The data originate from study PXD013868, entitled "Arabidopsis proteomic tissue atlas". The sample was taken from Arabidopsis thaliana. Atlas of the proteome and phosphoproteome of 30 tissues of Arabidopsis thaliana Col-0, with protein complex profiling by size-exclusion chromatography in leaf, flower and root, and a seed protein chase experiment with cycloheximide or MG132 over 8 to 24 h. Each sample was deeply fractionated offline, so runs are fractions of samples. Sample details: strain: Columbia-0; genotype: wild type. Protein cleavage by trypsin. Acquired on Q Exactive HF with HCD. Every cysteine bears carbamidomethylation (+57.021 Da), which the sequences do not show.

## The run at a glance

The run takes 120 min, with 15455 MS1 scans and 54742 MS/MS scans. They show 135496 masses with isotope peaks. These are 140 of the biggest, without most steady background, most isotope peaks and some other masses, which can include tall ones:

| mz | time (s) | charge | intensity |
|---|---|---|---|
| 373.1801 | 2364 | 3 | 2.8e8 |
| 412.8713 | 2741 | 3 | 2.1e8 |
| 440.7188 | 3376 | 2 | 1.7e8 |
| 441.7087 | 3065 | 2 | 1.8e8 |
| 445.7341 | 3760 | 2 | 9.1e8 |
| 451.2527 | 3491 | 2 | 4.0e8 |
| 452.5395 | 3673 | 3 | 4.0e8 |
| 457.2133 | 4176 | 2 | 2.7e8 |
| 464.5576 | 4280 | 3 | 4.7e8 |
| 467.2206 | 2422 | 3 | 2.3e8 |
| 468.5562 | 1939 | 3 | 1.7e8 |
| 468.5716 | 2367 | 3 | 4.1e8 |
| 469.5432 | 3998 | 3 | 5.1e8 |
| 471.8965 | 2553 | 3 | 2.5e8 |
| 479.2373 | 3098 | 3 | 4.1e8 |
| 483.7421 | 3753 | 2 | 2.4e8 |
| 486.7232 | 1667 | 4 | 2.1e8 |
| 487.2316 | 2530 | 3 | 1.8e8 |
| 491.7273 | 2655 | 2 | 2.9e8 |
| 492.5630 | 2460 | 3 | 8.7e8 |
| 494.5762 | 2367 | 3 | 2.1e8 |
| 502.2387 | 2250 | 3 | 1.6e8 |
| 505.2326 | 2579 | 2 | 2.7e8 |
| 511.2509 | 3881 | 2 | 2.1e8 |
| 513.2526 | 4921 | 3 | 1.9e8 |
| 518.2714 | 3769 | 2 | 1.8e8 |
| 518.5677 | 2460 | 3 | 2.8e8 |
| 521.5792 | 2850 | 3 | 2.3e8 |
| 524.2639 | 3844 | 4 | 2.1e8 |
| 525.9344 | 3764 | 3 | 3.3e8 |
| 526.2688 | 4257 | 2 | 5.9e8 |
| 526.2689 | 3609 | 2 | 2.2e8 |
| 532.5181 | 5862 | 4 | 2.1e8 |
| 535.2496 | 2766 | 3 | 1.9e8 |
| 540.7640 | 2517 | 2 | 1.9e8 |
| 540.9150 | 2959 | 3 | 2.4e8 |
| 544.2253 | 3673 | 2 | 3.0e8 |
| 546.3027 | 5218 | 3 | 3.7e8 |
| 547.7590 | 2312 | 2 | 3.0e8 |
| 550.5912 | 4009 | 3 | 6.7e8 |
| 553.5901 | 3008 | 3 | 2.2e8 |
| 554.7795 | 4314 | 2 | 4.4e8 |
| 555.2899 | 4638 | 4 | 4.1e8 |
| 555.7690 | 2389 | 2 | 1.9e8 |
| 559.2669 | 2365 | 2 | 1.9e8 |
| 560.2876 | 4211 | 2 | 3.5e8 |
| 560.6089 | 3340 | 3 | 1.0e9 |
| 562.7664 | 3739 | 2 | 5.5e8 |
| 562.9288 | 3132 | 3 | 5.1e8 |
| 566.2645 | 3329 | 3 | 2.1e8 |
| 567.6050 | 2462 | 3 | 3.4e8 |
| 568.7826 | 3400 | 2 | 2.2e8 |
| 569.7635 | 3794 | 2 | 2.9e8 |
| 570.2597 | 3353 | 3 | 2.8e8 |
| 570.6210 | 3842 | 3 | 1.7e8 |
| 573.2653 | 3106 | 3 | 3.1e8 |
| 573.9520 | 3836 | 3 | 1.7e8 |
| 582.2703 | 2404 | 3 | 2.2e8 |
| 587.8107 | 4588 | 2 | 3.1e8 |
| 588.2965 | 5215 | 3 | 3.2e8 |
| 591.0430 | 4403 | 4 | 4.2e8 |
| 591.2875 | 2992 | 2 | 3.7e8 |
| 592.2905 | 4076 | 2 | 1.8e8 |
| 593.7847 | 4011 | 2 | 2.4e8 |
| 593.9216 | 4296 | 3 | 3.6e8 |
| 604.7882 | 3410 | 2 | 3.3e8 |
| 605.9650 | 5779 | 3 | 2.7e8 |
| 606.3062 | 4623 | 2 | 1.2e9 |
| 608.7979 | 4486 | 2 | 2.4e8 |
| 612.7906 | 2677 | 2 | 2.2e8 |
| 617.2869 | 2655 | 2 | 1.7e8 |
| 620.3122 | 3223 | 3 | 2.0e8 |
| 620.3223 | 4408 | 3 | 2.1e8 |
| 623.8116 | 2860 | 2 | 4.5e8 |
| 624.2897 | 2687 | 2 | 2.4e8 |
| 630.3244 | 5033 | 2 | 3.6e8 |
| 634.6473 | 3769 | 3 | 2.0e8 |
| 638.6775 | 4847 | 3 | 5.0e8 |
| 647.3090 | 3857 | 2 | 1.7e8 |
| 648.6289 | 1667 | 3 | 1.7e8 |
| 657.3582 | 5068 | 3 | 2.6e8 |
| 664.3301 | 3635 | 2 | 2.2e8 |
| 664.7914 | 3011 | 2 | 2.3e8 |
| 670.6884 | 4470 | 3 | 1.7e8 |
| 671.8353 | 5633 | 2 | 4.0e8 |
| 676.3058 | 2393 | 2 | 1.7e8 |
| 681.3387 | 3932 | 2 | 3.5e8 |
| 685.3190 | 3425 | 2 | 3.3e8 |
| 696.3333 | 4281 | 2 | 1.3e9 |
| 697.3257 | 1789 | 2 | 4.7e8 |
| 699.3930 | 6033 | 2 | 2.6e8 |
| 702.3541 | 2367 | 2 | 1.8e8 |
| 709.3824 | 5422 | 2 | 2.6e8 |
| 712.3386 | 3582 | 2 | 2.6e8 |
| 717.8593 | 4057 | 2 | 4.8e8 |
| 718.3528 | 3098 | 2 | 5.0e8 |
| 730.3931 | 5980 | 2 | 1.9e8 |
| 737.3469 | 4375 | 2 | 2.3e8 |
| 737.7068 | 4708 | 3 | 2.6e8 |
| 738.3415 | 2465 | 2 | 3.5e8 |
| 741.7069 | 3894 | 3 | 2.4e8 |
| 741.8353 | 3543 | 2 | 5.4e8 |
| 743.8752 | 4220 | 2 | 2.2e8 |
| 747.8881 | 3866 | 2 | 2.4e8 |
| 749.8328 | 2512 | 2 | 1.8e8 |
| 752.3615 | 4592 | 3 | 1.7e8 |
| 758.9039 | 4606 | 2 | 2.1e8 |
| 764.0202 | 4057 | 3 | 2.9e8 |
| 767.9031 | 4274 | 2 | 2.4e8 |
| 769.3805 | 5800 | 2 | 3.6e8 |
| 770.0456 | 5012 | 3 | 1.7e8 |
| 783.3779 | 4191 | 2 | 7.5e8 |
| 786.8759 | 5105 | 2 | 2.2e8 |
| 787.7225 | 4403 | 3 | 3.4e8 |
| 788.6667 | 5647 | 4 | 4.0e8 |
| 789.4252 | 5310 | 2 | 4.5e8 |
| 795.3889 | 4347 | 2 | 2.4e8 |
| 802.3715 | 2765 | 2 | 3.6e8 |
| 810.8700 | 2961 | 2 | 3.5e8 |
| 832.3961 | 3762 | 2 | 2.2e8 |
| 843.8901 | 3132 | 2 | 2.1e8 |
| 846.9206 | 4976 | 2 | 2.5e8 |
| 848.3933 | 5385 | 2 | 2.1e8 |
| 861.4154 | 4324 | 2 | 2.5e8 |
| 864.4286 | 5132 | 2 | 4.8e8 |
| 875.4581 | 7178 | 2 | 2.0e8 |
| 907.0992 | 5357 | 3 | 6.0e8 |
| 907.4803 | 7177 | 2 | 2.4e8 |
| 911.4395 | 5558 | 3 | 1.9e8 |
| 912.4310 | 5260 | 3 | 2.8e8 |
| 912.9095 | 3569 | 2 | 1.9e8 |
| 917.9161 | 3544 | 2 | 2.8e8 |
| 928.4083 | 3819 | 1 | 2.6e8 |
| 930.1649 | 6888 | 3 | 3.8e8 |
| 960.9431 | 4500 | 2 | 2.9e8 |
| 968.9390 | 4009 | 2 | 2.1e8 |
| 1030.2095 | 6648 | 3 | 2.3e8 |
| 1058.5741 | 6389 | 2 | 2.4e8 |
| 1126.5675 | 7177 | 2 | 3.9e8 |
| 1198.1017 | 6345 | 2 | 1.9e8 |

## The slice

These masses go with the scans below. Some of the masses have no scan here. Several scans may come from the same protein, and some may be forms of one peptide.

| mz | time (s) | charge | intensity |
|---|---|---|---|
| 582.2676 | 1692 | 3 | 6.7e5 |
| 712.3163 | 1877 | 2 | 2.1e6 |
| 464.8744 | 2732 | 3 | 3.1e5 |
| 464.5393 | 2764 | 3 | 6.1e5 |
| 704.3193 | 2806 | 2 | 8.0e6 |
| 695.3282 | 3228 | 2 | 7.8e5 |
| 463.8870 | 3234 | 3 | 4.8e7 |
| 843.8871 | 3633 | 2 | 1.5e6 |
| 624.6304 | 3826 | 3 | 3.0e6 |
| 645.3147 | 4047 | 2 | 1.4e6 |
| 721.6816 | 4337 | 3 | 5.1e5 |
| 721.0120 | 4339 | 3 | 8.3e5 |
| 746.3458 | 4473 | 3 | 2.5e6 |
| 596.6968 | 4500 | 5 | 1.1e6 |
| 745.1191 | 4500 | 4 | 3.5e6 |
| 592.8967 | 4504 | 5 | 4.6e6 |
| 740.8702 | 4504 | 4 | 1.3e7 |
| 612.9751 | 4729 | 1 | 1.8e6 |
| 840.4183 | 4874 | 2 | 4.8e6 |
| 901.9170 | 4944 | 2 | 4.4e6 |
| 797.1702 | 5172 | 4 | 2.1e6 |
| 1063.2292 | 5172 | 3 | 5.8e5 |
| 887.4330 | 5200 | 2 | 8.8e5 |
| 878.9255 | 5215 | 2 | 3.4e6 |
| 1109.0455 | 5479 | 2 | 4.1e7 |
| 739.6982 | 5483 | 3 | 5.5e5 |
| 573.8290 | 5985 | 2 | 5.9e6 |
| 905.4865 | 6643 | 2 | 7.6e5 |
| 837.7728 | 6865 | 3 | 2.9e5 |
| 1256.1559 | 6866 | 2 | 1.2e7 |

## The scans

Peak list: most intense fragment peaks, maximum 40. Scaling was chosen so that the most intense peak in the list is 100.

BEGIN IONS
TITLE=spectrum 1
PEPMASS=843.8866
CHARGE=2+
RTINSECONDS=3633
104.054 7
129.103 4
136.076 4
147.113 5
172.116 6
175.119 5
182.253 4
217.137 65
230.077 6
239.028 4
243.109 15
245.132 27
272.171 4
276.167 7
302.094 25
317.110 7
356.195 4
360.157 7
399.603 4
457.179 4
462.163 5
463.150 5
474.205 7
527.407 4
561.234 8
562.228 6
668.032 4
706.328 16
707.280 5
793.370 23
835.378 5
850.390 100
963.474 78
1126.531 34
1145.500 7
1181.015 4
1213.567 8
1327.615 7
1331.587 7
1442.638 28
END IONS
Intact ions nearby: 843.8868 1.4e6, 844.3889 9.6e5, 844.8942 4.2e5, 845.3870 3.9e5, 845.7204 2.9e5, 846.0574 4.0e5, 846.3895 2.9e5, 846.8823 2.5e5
Assigned peaks: y1 = 175.119, y2 = 276.167, y6 = 706.328, y7 = 793.370, y8 = 850.390, y9 = 963.474, y10 = 1126.531, y11 = 1213.567, y12 = 1327.615, y13 = 1442.638, b2 = 245.132, b3 = 360.157, b4 = 474.205, b5 = 561.234, b4-NH3 = 457.179, a2 = 217.137, prec-NH3²⁺ = 835.378, int(DN) = 230.077, int(DNS) = 317.110, immonium M = 104.054, immonium Y = 136.076
Top hit: MIDNSYLGSSDEVTR (secure)

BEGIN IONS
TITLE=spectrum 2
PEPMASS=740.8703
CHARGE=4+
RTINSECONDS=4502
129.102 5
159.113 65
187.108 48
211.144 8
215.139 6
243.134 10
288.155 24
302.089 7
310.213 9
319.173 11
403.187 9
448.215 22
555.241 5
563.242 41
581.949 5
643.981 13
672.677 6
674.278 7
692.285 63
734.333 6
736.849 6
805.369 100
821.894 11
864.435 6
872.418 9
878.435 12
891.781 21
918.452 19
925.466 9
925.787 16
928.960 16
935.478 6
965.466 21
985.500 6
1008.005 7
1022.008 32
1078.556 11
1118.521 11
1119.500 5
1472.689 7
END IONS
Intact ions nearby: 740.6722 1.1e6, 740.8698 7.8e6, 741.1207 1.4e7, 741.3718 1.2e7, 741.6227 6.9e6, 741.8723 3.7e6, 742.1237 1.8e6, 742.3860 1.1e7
Assigned peaks: y3 = 319.173, y4 = 448.215, y5 = 563.242, y6 = 692.285, y7 = 805.369, y7²⁺ = 403.187, y8 = 918.452, y13 = 1472.689, y13²⁺ = 736.849, y23³⁺ = 891.781, y24³⁺ = 925.466, b2 = 187.108, b3 = 288.155, b17²⁺ = 965.466, b17³⁺ = 643.981, b18²⁺ = 1022.008, b19²⁺ = 1078.556, y6-H2O = 674.278, a2 = 159.113, int(PL) = 211.144, int(LE-CO) = 215.139, int(LE) = 243.134, int(PLV) = 310.213, int(PDDNL) = 555.241
Top hit: SVTPLVKPHNFMHPDDNLILEDESGR (probable)

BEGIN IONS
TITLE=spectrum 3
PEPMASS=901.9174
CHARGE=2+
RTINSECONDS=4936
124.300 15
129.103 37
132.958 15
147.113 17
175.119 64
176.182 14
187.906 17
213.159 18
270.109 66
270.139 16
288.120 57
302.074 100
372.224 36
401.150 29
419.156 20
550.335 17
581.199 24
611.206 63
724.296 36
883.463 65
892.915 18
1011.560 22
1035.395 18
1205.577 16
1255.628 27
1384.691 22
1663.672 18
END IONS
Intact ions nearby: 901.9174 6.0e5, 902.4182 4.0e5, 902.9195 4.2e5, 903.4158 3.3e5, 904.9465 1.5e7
Assigned peaks: y1 = 175.119, y4 = 550.335, y7 = 883.463, y8 = 1011.560, y10 = 1255.628, y11 = 1384.691, b3 = 288.120, b4 = 419.156, b9 = 1035.395, b3-H2O = 270.109, b4-H2O = 401.150, prec-H2O²⁺ = 892.915, int(IV) = 213.159
Top hit: [Acetyl]-GSTMEDEKDAFYIVR (secure)

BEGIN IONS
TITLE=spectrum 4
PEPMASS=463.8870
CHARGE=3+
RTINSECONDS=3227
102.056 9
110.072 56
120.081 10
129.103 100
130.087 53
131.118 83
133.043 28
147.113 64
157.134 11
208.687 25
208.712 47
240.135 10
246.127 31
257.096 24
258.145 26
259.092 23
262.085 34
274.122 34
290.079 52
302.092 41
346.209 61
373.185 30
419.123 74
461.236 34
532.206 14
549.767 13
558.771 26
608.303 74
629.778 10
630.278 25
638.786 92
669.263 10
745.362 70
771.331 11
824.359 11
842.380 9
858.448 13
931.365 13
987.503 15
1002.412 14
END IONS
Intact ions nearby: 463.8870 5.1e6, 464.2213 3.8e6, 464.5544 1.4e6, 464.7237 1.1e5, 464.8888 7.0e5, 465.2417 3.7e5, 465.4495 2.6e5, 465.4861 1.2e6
Assigned peaks: y1 = 147.113, y3 = 346.209, y4 = 461.236, y5 = 608.303, y6 = 745.362, y6²⁺ = 373.185, y7 = 858.448, y9²⁺ = 558.771, y10²⁺ = 638.786, b2 = 274.122, b4 = 532.206, y1-H2O = 129.103, y1-NH3 = 130.087, y2-NH3 = 258.145, y9-H2O²⁺ = 549.767, y10-H2O²⁺ = 629.778, y10-NH3²⁺ = 630.278, a2 = 246.127, int(EE) = 259.092, int(CE-CO) = 262.085, int(CE) = 290.079, int(CEE) = 419.123, immonium E = 102.056, immonium H = 110.072, immonium F = 120.081, immonium C(cam) = 133.043
Top hit: LCEELHFDAQK (secure)

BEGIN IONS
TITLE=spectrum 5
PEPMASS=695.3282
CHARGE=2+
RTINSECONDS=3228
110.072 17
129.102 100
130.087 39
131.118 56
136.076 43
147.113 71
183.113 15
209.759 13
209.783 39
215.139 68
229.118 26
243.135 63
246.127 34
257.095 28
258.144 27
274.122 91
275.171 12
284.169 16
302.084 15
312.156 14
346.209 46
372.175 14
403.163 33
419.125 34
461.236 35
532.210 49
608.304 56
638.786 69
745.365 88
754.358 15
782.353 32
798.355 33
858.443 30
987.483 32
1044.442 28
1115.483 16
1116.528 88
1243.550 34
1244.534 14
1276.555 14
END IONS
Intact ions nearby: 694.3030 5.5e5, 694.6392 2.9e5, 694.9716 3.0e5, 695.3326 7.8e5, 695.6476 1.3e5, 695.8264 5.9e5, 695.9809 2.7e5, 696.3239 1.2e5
The same neutral mass as scan 4, at another charge and at about the same time. Recurring here: scan 4's b4, y1, y3, y4, y5, y6, y7 and y10²⁺.
Assigned peaks: y1 = 147.113, y2 = 275.171, y3 = 346.209, y4 = 461.236, y5 = 608.304, y6 = 745.365, y7 = 858.443, y8 = 987.483, y9 = 1116.528, y10 = 1276.555, y10²⁺ = 638.786, b2 = 274.122, b3 = 403.163, b4 = 532.210, b6 = 782.353, b8 = 1044.442, b9 = 1115.483, b10 = 1243.550, y1-H2O = 129.102, y1-NH3 = 130.087, y2-NH3 = 258.144, a2 = 246.127, a6 = 754.358, int(EL-CO) = 215.139, int(EL) = 243.135, int(EEL) = 372.175, int(CEE) = 419.125, immonium H = 110.072
Top hit: LCEELHFDAQK (secure)

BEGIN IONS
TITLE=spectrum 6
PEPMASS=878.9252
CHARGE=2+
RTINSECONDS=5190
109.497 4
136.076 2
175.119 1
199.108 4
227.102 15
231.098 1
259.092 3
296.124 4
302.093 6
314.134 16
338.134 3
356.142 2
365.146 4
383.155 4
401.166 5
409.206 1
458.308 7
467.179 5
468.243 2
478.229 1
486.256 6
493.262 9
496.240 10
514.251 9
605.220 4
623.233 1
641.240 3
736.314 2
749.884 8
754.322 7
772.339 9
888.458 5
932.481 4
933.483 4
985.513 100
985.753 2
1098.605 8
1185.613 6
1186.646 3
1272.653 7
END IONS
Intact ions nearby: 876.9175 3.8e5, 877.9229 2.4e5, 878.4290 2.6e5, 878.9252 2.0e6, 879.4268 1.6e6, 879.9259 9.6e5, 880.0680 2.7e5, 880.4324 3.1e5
Assigned peaks: y1 = 175.119, y4 = 458.308, y8 = 888.458, y9 = 985.513, y9²⁺ = 493.262, y10 = 1098.605, y11 = 1185.613, y12 = 1272.653, y14²⁺ = 749.884, b2 = 259.092, b3 = 356.142, b7 = 772.339, b3-H2O = 338.134, b4-H2O = 467.179, b6-H2O = 641.240, b7-H2O = 754.322, a2 = 231.098, int(EP-CO) = 199.108, int(EP) = 227.102, int(PES-H2O) = 296.124, int(PES) = 314.134, int(PESS) = 401.166, int(PESSL) = 514.251
Top hit: EEPESSLPPSMDGLLR (secure)

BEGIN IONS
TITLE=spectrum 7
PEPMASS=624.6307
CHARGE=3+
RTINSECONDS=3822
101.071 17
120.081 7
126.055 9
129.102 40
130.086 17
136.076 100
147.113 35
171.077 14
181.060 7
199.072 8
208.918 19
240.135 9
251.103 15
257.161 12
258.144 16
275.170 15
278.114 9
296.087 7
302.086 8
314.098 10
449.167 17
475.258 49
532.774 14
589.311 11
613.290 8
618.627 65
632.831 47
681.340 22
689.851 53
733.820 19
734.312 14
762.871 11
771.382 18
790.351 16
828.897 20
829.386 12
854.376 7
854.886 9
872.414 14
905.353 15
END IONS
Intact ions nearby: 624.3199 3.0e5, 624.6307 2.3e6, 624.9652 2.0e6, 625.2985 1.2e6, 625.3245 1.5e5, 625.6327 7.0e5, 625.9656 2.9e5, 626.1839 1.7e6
Assigned peaks: y1 = 147.113, y2 = 275.170, y7²⁺ = 475.258, y8²⁺ = 532.774, y9²⁺ = 589.311, y10²⁺ = 632.831, y11²⁺ = 689.851, y12²⁺ = 771.382, y13²⁺ = 828.897, y14²⁺ = 872.414, y1-H2O = 129.102, y1-NH3 = 130.086, y2-H2O = 257.161, y2-NH3 = 258.144, y11-NH3²⁺ = 681.340, y12-NH3²⁺ = 762.871, b2-NH3 = 199.072, b3-NH3 = 314.098, b8-H2O = 905.353, b12-H2O²⁺ = 733.820, b12-NH3²⁺ = 734.312, b14-H2O²⁺ = 854.376, b14-NH3²⁺ = 854.886, a1 = 101.071, prec-H2O³⁺ = 618.627, int(YN) = 278.114, immonium F = 120.081, immonium Y = 136.076
Top hit: QSDYNSLDERFEIQK (secure)

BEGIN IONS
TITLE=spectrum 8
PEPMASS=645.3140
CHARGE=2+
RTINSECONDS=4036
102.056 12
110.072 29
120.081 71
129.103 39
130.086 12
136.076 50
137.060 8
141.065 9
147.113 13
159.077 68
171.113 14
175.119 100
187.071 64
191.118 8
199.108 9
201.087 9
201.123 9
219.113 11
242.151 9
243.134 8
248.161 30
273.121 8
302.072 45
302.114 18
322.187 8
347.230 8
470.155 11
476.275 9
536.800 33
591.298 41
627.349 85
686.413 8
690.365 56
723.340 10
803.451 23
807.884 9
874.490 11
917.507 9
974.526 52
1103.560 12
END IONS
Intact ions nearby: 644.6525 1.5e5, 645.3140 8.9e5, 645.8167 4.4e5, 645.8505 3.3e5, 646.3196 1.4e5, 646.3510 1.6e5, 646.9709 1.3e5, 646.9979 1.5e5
Assigned peaks: y1 = 147.113, y2 = 248.161, y3 = 347.230, y4 = 476.275, y5 = 591.298, y6 = 690.365, y7 = 803.451, y9 = 974.526, y10 = 1103.560, b2 = 187.071, y1-H2O = 129.103, y1-NH3 = 130.086, b5-NH3 = 470.155, a2 = 159.077, immonium E = 102.056
Top hit: DAEGNLVDEVTK (secure)

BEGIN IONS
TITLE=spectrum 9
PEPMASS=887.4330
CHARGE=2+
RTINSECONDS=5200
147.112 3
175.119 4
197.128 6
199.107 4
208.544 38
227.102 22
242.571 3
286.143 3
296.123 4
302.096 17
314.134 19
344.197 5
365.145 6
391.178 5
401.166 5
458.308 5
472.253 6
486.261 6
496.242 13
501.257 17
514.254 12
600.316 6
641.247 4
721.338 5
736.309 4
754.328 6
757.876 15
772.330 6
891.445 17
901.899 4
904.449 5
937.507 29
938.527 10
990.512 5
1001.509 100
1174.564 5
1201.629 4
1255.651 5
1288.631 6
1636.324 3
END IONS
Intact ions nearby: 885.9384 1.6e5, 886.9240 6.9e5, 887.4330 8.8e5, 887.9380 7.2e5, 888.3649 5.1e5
Assigned peaks: y1 = 175.119, y4 = 458.308, y8 = 904.449, y9 = 1001.509, y9²⁺ = 501.257, y11 = 1201.629, y12 = 1288.631, y14²⁺ = 757.876, b7 = 772.330, y9-CH4SO = 937.507, b6-H2O = 641.247, b7-H2O = 754.328, int(PES-H2O) = 296.123, int(PES) = 314.134, int(PESS) = 401.166, int(PESSL) = 514.254
Top hit: EEPESSLPPSM[Oxidation]DGLLR selected as M+1 (favoured)

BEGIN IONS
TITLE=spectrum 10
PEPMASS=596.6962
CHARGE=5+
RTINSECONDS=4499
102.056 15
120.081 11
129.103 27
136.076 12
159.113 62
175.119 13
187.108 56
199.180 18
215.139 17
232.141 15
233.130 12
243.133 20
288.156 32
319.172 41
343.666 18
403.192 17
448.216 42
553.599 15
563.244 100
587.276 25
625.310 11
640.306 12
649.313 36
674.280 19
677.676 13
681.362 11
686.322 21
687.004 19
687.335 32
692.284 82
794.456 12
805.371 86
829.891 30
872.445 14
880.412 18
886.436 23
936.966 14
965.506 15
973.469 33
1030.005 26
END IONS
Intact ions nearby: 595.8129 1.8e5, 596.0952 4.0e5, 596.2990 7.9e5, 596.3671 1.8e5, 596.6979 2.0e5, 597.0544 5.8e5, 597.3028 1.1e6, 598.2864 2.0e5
Assigned peaks: y1 = 175.119, y2 = 232.141, y3 = 319.172, y4 = 448.216, y5 = 563.244, y6 = 692.284, y7 = 805.371, y7²⁺ = 403.192, b2 = 187.108, b3 = 288.156, b17²⁺ = 973.469, b17³⁺ = 649.313, b18²⁺ = 1030.005, b18³⁺ = 687.004, y6-H2O = 674.280, a2 = 159.113, int(LE-CO) = 215.139, int(LE) = 243.133, immonium E = 102.056, immonium F = 120.081, b18³⁺+i = 687.335
Top hit: SVTPLVKPHNFM[Oxidation]HPDDNLILEDESGR selected as M+3 (probable)

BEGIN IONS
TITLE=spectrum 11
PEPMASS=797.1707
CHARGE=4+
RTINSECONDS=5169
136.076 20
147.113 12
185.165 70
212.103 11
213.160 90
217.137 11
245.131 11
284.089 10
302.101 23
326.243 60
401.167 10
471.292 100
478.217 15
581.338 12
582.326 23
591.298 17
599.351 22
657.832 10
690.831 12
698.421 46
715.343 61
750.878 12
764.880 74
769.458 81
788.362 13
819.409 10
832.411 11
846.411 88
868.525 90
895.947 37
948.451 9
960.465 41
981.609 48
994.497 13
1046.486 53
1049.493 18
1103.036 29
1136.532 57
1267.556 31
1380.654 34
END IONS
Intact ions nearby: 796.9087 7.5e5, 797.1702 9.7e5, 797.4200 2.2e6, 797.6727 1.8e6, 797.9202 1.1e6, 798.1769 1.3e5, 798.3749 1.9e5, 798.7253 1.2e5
Assigned peaks: y1 = 147.113, y4 = 471.292, y5 = 599.351, y6 = 698.421, y7 = 769.458, y8 = 868.525, y9 = 981.609, b13²⁺ = 657.832, b14²⁺ = 715.343, b15²⁺ = 764.880, b16²⁺ = 846.411, b17²⁺ = 895.947, b18²⁺ = 960.465, b20²⁺ = 1046.486, b21²⁺ = 1103.036, y5-NH3 = 582.326, int(IV-CO) = 185.165, int(PN) = 212.103, int(IV) = 213.160, int(EN[Deamidated]G-H2O) = 284.089, int(EN[Deamidated]G) = 302.101, int(IIV) = 326.243, int(VEN[Deamidated]G) = 401.167, immonium Y = 136.076
Top hit: GGTVVNAHHQELADVYVEN[Deamidated]GIIVAVQPNIK (probable)

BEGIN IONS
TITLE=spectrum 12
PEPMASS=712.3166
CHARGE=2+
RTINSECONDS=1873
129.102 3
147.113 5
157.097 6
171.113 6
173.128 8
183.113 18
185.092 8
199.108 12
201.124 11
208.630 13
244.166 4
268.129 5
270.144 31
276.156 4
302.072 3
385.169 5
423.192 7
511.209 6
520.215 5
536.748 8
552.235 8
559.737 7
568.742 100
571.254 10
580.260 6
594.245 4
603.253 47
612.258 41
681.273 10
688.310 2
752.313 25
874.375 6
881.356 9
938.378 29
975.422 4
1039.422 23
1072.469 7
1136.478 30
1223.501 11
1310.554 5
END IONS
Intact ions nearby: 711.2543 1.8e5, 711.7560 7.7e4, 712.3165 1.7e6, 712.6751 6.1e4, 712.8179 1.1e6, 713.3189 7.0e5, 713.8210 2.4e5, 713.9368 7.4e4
Assigned peaks: y1 = 147.113, y2 = 276.156, y3 = 423.192, y4 = 552.235, y5 = 681.273, y6 = 752.313, y7 = 881.356, y8 = 938.378, y9 = 1039.422, y9²⁺ = 520.215, y10 = 1136.478, y10²⁺ = 568.742, y11 = 1223.501, y11²⁺ = 612.258, y12 = 1310.554, b2 = 201.124, y1-H2O = 129.102, y8-CH4SO = 874.375, y9-CH4SO = 975.422, y9-H2O²⁺ = 511.209, y10-H2O²⁺ = 559.737, y11-CH4SO²⁺ = 580.260, y11-H2O²⁺ = 603.253, b2-H2O = 183.113, b3-H2O = 270.144, a2 = 173.128, int(SP-CO) = 157.097, int(PT-CO) = 171.113, int(SP) = 185.092, int(PT) = 199.108, int(PTGE) = 385.169
Top hit: LSSPTGEAEEM[Oxidation]EK (secure)

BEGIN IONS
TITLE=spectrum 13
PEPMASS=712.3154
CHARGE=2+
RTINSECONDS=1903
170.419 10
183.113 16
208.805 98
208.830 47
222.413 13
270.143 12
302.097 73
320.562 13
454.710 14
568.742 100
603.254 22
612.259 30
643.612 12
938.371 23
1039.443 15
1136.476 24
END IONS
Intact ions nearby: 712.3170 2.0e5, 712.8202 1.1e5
Same precursor as scan 12. Recurring here: that scan's y8, y10, y10²⁺ and y11²⁺.
Assigned peaks: y8 = 938.371, y10 = 1136.476, y10²⁺ = 568.742, y11²⁺ = 612.259, y11-H2O²⁺ = 603.254, b2-H2O = 183.113, b3-H2O = 270.143
Top hit: LSSPTGEAEEM[Oxidation]EK (probable)

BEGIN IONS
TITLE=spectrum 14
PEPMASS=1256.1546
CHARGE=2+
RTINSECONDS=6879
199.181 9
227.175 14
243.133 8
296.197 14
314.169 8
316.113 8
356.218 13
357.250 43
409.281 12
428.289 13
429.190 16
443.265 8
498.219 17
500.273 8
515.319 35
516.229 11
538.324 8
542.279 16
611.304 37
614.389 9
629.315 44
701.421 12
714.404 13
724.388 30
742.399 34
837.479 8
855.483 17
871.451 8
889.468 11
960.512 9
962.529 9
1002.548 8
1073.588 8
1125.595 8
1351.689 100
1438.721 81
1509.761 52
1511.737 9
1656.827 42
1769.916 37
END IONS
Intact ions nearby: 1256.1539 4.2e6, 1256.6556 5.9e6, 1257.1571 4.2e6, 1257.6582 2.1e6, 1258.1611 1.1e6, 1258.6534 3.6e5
Assigned peaks: y3 = 357.250, y4 = 428.289, y5 = 515.319, y6 = 614.389, y7 = 701.421, y9 = 962.529, y10 = 1125.595, y12 = 1351.689, y13 = 1438.721, y14 = 1509.761, y15 = 1656.827, y16 = 1769.916, b2 = 227.175, b3 = 356.218, b5 = 542.279, b6 = 629.315, b7 = 742.399, b8 = 855.483, b9 = 1002.548, b10 = 1073.588, b6-H2O = 611.304, b7-H2O = 724.388, b8-H2O = 837.479, a2 = 199.181, a7 = 714.404, int(LE) = 243.133, int(LEA) = 314.169, int(EAD) = 316.113
Top hit: ILEADSILFASPEYNFSVSAPLK (secure)

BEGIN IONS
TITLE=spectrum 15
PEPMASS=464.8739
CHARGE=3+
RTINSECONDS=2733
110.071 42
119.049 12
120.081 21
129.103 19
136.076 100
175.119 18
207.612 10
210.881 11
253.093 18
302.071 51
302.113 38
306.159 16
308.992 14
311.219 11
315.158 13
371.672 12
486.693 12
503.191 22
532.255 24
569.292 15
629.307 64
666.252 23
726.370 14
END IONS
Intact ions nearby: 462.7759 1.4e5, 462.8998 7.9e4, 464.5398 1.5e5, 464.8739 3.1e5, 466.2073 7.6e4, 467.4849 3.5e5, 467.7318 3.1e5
Assigned peaks: y1 = 175.119, y2 = 306.159, y4 = 532.255, y5 = 629.307, y5²⁺ = 315.158, b2 = 253.093, b4 = 503.191, b5 = 666.252, immonium H = 110.071, immonium Y = 136.076
Top hit: HDSYYPPPEMR selected as M+1 (secure)

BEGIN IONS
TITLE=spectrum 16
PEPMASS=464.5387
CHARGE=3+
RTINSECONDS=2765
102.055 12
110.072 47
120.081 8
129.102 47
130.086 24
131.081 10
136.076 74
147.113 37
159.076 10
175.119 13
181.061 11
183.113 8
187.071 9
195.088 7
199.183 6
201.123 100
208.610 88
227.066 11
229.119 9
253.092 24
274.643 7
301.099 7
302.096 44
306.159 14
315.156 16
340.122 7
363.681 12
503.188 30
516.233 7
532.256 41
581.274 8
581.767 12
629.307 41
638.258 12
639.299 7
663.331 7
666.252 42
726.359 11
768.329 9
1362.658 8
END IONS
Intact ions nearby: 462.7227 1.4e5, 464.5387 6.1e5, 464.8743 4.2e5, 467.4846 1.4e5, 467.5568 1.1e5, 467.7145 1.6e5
Assigned peaks: y1 = 175.119, y2 = 306.159, y4 = 532.256, y5 = 629.307, y5²⁺ = 315.156, y6 = 726.359, y6²⁺ = 363.681, b2 = 253.092, b3 = 340.122, b4 = 503.188, b5 = 666.252, a5 = 638.258, immonium E = 102.055, immonium H = 110.072, immonium Y = 136.076
Top hit: HDSYYPPPEMR (secure)

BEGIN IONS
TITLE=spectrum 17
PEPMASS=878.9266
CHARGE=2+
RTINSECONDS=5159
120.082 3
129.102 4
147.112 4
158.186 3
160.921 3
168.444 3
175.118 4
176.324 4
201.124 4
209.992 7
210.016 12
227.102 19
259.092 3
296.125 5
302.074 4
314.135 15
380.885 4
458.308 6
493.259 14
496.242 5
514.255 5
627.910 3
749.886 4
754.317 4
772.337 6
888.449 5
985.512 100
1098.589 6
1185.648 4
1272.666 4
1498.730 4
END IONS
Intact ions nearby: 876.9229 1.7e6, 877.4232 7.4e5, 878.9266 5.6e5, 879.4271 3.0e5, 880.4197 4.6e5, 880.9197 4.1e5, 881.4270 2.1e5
The same precursor as scan 6. Recurring here: scan 6's y1, y4, y8, y9, y9²⁺, y10, y12 and y14²⁺.
Assigned peaks: y1 = 175.118, y4 = 458.308, y8 = 888.449, y9 = 985.512, y9²⁺ = 493.259, y10 = 1098.589, y11 = 1185.648, y12 = 1272.666, y14 = 1498.730, y14²⁺ = 749.886, b2 = 259.092, b7 = 772.337, b7-H2O = 754.317, int(SL) = 201.124, int(EP) = 227.102, int(PES-H2O) = 296.125, int(PES) = 314.135
Top hit: EEPESSLPPSMDGLLR (secure)

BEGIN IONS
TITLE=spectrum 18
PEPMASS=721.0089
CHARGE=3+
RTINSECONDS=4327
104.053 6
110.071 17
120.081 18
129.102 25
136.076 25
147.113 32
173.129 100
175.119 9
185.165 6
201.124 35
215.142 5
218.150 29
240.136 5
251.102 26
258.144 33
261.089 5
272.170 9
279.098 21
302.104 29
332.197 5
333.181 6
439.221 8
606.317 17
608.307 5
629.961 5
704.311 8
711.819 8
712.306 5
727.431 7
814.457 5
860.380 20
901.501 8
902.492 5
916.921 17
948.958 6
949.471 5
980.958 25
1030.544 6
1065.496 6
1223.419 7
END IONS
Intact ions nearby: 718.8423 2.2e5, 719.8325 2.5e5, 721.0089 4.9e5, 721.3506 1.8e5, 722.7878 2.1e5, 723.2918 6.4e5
Assigned peaks: y1 = 147.113, y3 = 332.197, y5 = 608.307, y10 = 1065.496, y16²⁺ = 860.380, y17²⁺ = 916.921, y19²⁺ = 980.958, b2 = 201.124, b3 = 258.144, y1-H2O = 129.102, y19-CH4SO²⁺ = 948.958, b3-H2O = 240.136, a2 = 173.129, immonium M = 104.053, immonium H = 110.071, immonium F = 120.081
Top hit: SLGALAM[Oxidation]VHAEN[Deamidated]GDAVFEGQK (favoured)

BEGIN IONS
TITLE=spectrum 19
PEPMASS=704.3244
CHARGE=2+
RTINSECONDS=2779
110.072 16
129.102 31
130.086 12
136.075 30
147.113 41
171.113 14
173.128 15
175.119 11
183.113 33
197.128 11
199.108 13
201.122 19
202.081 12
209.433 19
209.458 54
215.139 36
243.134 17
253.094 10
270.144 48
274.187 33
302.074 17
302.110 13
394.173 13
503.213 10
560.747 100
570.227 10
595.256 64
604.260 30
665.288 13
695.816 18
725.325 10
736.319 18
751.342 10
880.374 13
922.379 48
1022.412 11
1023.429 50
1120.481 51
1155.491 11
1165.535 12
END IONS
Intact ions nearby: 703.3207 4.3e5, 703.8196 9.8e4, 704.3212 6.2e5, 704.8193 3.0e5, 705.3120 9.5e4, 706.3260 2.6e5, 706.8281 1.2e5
Relative to scan 13, this peptide measures about 15.98 Da lighter. Shifted by that mass, divided by the ion's charge: scan 13's y8 to 922.379, y10 to 1120.481, y10²⁺ to 560.747, y11²⁺ to 604.260.
Assigned peaks: y1 = 147.113, y5 = 665.288, y6 = 736.319, y8 = 922.379, y9 = 1023.429, y10 = 1120.481, y10²⁺ = 560.747, y11²⁺ = 604.260, b2 = 201.122, y1-H2O = 129.102, y1-NH3 = 130.086, y9-H2O²⁺ = 503.213, y11-H2O²⁺ = 595.256, b2-H2O = 183.113, b3-H2O = 270.144, a2 = 173.128, prec-NH3²⁺ = 695.816, int(PT-CO) = 171.113, int(PT) = 199.108
Top hit: LSSPTGEAEEMEK (probable)

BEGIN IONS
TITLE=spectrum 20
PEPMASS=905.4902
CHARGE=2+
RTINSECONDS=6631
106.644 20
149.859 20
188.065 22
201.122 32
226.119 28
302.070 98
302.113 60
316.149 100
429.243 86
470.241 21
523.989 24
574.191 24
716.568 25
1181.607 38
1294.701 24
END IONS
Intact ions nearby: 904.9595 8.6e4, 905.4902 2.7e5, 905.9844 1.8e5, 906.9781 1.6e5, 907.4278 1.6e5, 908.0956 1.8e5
Assigned peaks: y4 = 429.243, y10 = 1181.607, y11 = 1294.701, b2 = 201.122, b3 = 316.149, int(PQ) = 226.119
Top hit: VTDLSLSEFLLYGPQK (probable)

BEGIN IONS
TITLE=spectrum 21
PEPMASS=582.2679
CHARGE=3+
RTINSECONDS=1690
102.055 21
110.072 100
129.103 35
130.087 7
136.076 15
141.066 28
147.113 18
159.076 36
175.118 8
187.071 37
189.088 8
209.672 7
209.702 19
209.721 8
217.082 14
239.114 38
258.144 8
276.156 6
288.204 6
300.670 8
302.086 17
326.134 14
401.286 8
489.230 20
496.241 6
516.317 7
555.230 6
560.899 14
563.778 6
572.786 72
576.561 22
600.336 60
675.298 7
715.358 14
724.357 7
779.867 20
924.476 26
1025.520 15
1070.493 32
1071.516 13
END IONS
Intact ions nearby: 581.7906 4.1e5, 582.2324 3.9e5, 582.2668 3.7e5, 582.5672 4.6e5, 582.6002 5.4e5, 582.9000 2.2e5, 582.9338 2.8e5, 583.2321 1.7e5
Assigned peaks: y1 = 147.113, y2 = 276.156, y5 = 600.336, y5²⁺ = 300.670, y6 = 715.358, y9 = 1070.493, y14²⁺ = 779.867, b2 = 187.071, b7 = 675.298, y1-H2O = 129.103, y1-NH3 = 130.087, y2-H2O = 258.144, a2 = 159.076, immonium E = 102.055
Top hit: GESSDKAPEEDPVQEK (probable)

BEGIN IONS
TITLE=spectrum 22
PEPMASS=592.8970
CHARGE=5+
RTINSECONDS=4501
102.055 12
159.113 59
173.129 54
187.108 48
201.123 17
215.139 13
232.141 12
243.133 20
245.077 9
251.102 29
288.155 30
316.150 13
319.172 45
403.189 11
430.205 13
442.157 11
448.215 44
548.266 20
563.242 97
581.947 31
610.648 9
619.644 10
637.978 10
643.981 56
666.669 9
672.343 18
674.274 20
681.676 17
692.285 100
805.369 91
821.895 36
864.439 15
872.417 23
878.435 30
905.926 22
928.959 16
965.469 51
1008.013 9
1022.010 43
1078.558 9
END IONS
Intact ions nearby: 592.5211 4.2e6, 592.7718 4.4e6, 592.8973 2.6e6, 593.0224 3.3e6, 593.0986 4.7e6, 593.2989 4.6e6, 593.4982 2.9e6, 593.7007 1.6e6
Same neutral mass as scan 2, at another charge and at about the same time. Shared peaks include scan 2's b18²⁺, b19²⁺, y3, y4, y5, y6, y7 and y7²⁺.
Assigned peaks: y2 = 232.141, y3 = 319.172, y4 = 448.215, y5 = 563.242, y6 = 692.285, y7 = 805.369, y7²⁺ = 403.189, b2 = 187.108, b3 = 288.155, b17²⁺ = 965.469, b17³⁺ = 643.981, b18²⁺ = 1022.010, b18³⁺ = 681.676, b19²⁺ = 1078.558, y4-H2O = 430.205, y6-H2O = 674.274, a2 = 159.113, int(VT-CO) = 173.129, int(VT) = 201.123, int(LE-CO) = 215.139, int(LE) = 243.133, int(ED) = 245.077, int(PDDN) = 442.157, immonium E = 102.055
Top hit: SVTPLVKPHNFMHPDDNLILEDESGR (probable)

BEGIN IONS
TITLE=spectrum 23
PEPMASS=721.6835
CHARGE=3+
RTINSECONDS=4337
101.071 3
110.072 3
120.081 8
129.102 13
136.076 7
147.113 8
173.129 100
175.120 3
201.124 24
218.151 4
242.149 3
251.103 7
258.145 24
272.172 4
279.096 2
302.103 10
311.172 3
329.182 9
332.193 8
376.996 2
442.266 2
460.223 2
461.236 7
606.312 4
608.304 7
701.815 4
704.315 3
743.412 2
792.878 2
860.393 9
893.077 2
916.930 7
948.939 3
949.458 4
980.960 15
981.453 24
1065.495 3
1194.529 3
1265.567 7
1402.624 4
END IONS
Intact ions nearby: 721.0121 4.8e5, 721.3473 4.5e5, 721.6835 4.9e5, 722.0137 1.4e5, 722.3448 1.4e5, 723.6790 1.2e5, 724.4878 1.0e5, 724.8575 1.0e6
Assigned peaks: y1 = 147.113, y3 = 332.193, y4 = 461.236, y5 = 608.304, y10 = 1065.495, y11 = 1194.529, y12 = 1265.567, y13 = 1402.624, y13²⁺ = 701.815, y16²⁺ = 860.393, y17²⁺ = 916.930, y19²⁺ = 980.960, b2 = 201.124, b3 = 258.145, b4 = 329.182, b5 = 442.266, y1-H2O = 129.102, b4-H2O = 311.172, a2 = 173.129, int(LGA) = 242.149, immonium Q = 101.071, immonium H = 110.072, immonium F = 120.081, y19²⁺+i = 981.453
Top hit: SLGALAM[Oxidation]VHAEN[Deamidated]GDAVFEGQK selected as M+2 (probable)

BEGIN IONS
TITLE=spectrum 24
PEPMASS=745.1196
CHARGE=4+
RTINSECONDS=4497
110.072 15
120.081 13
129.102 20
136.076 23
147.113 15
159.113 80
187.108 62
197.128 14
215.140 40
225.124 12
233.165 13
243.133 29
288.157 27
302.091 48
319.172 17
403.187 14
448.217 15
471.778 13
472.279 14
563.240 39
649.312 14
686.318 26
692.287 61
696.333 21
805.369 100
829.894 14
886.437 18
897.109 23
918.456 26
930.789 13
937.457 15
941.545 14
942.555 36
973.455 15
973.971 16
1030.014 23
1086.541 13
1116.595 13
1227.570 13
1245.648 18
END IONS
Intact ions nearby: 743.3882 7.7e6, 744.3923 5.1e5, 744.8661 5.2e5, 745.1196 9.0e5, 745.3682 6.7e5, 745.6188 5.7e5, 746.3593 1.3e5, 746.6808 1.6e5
Assigned peaks: y3 = 319.172, y4 = 448.217, y5 = 563.240, y6 = 692.287, y7 = 805.369, y7²⁺ = 403.187, y8 = 918.456, y23³⁺ = 897.109, y24³⁺ = 930.789, b2 = 187.108, b3 = 288.157, b17²⁺ = 973.455, b17³⁺ = 649.312, b18²⁺ = 1030.014, b19²⁺ = 1086.541, b9-H2O = 941.545, b9-NH3 = 942.555, b9-NH3²⁺ = 471.778, a2 = 159.113, int(LE-CO) = 215.140, int(LE-H2O) = 225.124, int(LE) = 243.133, immonium H = 110.072, immonium F = 120.081, b9-NH3²⁺+i = 472.279
Top hit: SVTPLVKPHNFM[Oxidation]HPDDNLILEDESGR selected as M+1 (probable)

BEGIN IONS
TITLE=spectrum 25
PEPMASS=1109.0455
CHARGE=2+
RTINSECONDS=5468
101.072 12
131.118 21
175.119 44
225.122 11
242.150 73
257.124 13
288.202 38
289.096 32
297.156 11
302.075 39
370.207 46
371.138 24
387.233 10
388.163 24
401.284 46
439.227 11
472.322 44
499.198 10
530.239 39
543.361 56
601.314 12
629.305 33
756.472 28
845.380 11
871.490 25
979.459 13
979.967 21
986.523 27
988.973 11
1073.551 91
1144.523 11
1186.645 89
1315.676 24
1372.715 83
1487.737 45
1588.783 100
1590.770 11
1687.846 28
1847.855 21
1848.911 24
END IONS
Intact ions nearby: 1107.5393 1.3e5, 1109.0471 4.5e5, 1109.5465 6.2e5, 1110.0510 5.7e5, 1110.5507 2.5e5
Assigned peaks: y1 = 175.119, y2 = 288.202, y3 = 401.284, y4 = 472.322, y5 = 543.361, y7 = 756.472, y8 = 871.490, y9 = 986.523, y10 = 1073.551, y11 = 1186.645, y12 = 1315.676, y13 = 1372.715, y14 = 1487.737, y15 = 1588.783, y16 = 1687.846, y17 = 1847.855, b2 = 242.150, b3 = 370.207, b4 = 530.239, b5 = 629.305, b7 = 845.380, b10 = 1144.523, y18-H2O²⁺ = 979.459, y18-NH3²⁺ = 979.967, b2-NH3 = 225.122, a5 = 601.314, int(QQ) = 257.124, int(QC) = 289.096, int(QCV) = 388.163, immonium Q = 101.072
Top hit: LQQCVTDGELSDDNVAALLR (secure)

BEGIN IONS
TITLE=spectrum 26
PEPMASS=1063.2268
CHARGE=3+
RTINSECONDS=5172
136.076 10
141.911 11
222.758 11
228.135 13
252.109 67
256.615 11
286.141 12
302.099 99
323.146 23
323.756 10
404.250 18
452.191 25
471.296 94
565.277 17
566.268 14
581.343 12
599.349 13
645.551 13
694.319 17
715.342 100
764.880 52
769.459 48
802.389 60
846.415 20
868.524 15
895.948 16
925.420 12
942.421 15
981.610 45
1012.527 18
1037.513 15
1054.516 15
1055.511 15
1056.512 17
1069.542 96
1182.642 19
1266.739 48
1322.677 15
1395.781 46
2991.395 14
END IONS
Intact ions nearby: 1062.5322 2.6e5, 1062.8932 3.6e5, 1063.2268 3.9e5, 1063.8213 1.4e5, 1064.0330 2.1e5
Assigned peaks: y4 = 471.296, y5 = 599.349, y7 = 769.459, y8 = 868.524, y9 = 981.610, y12 = 1266.739, y13 = 1395.781, b14²⁺ = 715.342, b15²⁺ = 764.880, b16²⁺ = 846.415, b17²⁺ = 895.948, int(VQ) = 228.135, int(ADV) = 286.141, int(EN[Deamidated]G) = 302.099, int(NAH) = 323.146, immonium Y = 136.076
Top hit: GGTVVNAHHQELADVYVEN[Deamidated]GIIVAVQPNIK selected as M+2 (probable)

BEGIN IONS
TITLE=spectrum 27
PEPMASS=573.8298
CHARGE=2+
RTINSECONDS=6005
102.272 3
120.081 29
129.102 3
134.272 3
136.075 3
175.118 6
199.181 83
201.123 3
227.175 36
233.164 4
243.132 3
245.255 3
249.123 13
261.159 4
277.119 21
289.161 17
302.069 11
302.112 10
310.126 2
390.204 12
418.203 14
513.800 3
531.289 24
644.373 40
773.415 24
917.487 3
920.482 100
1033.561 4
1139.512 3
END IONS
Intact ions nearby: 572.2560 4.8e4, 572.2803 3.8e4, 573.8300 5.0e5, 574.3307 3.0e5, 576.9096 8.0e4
Assigned peaks: y1 = 175.118, y2 = 289.161, y3 = 418.203, y4 = 531.289, y5 = 644.373, y6 = 773.415, y7 = 920.482, y8 = 1033.561, b2 = 227.175, a2 = 199.181, int(IF-CO) = 233.164, int(EL) = 243.132, int(FE-CO) = 249.123, int(IF) = 261.159, int(FE) = 277.119, int(IFE) = 390.204, immonium F = 120.081
Top hit: LIFELLENR (secure)

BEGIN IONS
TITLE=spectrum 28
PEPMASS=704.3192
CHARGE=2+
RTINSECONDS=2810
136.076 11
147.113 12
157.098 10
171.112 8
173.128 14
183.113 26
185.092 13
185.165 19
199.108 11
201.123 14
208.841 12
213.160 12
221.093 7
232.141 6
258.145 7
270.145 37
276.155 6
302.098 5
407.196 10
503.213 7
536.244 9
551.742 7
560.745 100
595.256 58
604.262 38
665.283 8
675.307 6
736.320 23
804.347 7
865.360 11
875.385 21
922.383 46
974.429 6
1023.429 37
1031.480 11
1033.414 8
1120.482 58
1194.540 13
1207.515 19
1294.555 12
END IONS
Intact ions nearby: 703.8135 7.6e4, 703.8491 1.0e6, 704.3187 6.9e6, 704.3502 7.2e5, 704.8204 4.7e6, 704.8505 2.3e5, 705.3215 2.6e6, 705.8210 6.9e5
Same precursor as scan 19. Shared peaks include scan 19's y1, y5, y6, y8, y9, y10, y10²⁺ and y11²⁺.
Assigned peaks: y1 = 147.113, y2 = 276.155, y3 = 407.196, y4 = 536.244, y5 = 665.283, y6 = 736.320, y7 = 865.360, y8 = 922.383, y9 = 1023.429, y10 = 1120.482, y10²⁺ = 560.745, y11 = 1207.515, y11²⁺ = 604.262, y12 = 1294.555, b2 = 201.123, y2-H2O = 258.145, y9-H2O²⁺ = 503.213, y10-H2O²⁺ = 551.742, y11-H2O²⁺ = 595.256, b2-H2O = 183.113, b3-H2O = 270.145, a2 = 173.128, int(SP-CO) = 157.098, int(PT-CO) = 171.112, int(SP) = 185.092, int(PT) = 199.108
Top hit: LSSPTGEAEEMEK (secure)

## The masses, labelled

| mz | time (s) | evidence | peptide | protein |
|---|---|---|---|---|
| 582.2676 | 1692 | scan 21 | GESSDKAPEEDPVQEK | TIC110 |
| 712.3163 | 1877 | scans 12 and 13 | LSSPTGEAEEM[Oxidation]EK | ULP2B |
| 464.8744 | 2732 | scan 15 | HDSYYPPPEMR selected as M+1 | FLK |
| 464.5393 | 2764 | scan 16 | HDSYYPPPEMR | FLK |
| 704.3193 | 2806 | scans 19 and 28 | LSSPTGEAEEMEK | ULP2B |
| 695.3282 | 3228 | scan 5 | LCEELHFDAQK | TIC110 |
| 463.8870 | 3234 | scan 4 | LCEELHFDAQK | TIC110 |
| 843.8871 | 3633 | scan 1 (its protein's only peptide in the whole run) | MIDNSYLGSSDEVTR | PHO1-H5 (rests on one peptide) |
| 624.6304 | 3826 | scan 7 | QSDYNSLDERFEIQK | POLD2 |
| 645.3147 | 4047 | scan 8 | DAEGNLVDEVTK | NQR |
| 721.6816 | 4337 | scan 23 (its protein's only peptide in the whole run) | SLGALAM[Oxidation]VHAEN[Deamidated]GDAVFEGQK selected as M+2 | PYD2 (rests on one peptide) |
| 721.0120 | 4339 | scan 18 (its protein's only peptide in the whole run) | SLGALAM[Oxidation]VHAEN[Deamidated]GDAVFEGQK (uncertain) | PYD2, if the peptide is right (rests on one peptide) |
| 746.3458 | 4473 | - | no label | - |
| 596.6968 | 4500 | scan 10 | SVTPLVKPHNFM[Oxidation]HPDDNLILEDESGR selected as M+3 | POLD2 |
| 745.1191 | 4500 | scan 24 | SVTPLVKPHNFM[Oxidation]HPDDNLILEDESGR selected as M+1 | POLD2 |
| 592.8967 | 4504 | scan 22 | SVTPLVKPHNFMHPDDNLILEDESGR | POLD2 |
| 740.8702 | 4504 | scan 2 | SVTPLVKPHNFMHPDDNLILEDESGR | POLD2 |
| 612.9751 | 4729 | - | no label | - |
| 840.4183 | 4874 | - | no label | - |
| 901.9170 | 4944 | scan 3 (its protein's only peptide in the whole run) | [Acetyl]-GSTMEDEKDAFYIVR | hypothetical protein (A0A384LG18) (rests on one peptide) |
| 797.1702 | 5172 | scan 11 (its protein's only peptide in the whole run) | GGTVVNAHHQELADVYVEN[Deamidated]GIIVAVQPNIK | PYD2 (rests on one peptide) |
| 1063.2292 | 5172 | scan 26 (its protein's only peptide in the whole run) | GGTVVNAHHQELADVYVEN[Deamidated]GIIVAVQPNIK selected as M+2 | PYD2 (rests on one peptide) |
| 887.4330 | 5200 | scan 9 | EEPESSLPPSM[Oxidation]DGLLR selected as M+1 (uncertain) | FLK, if the peptide is right |
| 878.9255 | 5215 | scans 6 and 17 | EEPESSLPPSMDGLLR | FLK |
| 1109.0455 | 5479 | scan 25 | LQQCVTDGELSDDNVAALLR | TIC110 |
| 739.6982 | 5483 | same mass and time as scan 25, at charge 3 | LQQCVTDGELSDDNVAALLR | TIC110 |
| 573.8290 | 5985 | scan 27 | LIFELLENR | ULP2B |
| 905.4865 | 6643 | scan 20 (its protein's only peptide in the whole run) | VTDLSLSEFLLYGPQK | GDPD2 (rests on one peptide) |
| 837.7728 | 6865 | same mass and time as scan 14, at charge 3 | ILEADSILFASPEYNFSVSAPLK | NQR |
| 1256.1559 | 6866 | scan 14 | ILEADSILFASPEYNFSVSAPLK | NQR |

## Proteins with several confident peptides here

- Scans 2, 7, 10, 22 and 24: 2 peptides of DNA polymerase delta small subunit (POLD2, O48520). These scans cover residues 13-27 and 100-125 of its 440 residues.
- Scans 4, 5, 21 and 25: 3 peptides of Protein TIC110, chloroplastic (TIC110, Q8LPR9). These scans cover residues 500-510, 523-542 and 655-670 of its 1016 residues.
- Scans 6, 15, 16 and 17: 2 peptides of Flowering locus K homology domain (FLK, Q9SR13). These scans cover residues 240-255 and 412-422 of its 577 residues. Scan 9 may belong here too.
- Scans 8 and 14: 2 peptides of NADPH:quinone oxidoreductase (NQR, Q9LK88). These scans cover residues 78-100 and 165-176 of its 196 residues.
- Scans 11, 23 and 26: 2 peptides of Dihydropyrimidinase (PYD2, Q9FMP3). These scans cover residues 51-80 and 218-238 of its 531 residues. Scan 18 may belong here too.
- Scans 12, 13, 19, 27 and 28: 2 peptides of Probable ubiquitin-like-specific protease 2B (ULP2B, Q8L7S0). These scans cover residues 628-636 and 919-931 of its 931 residues.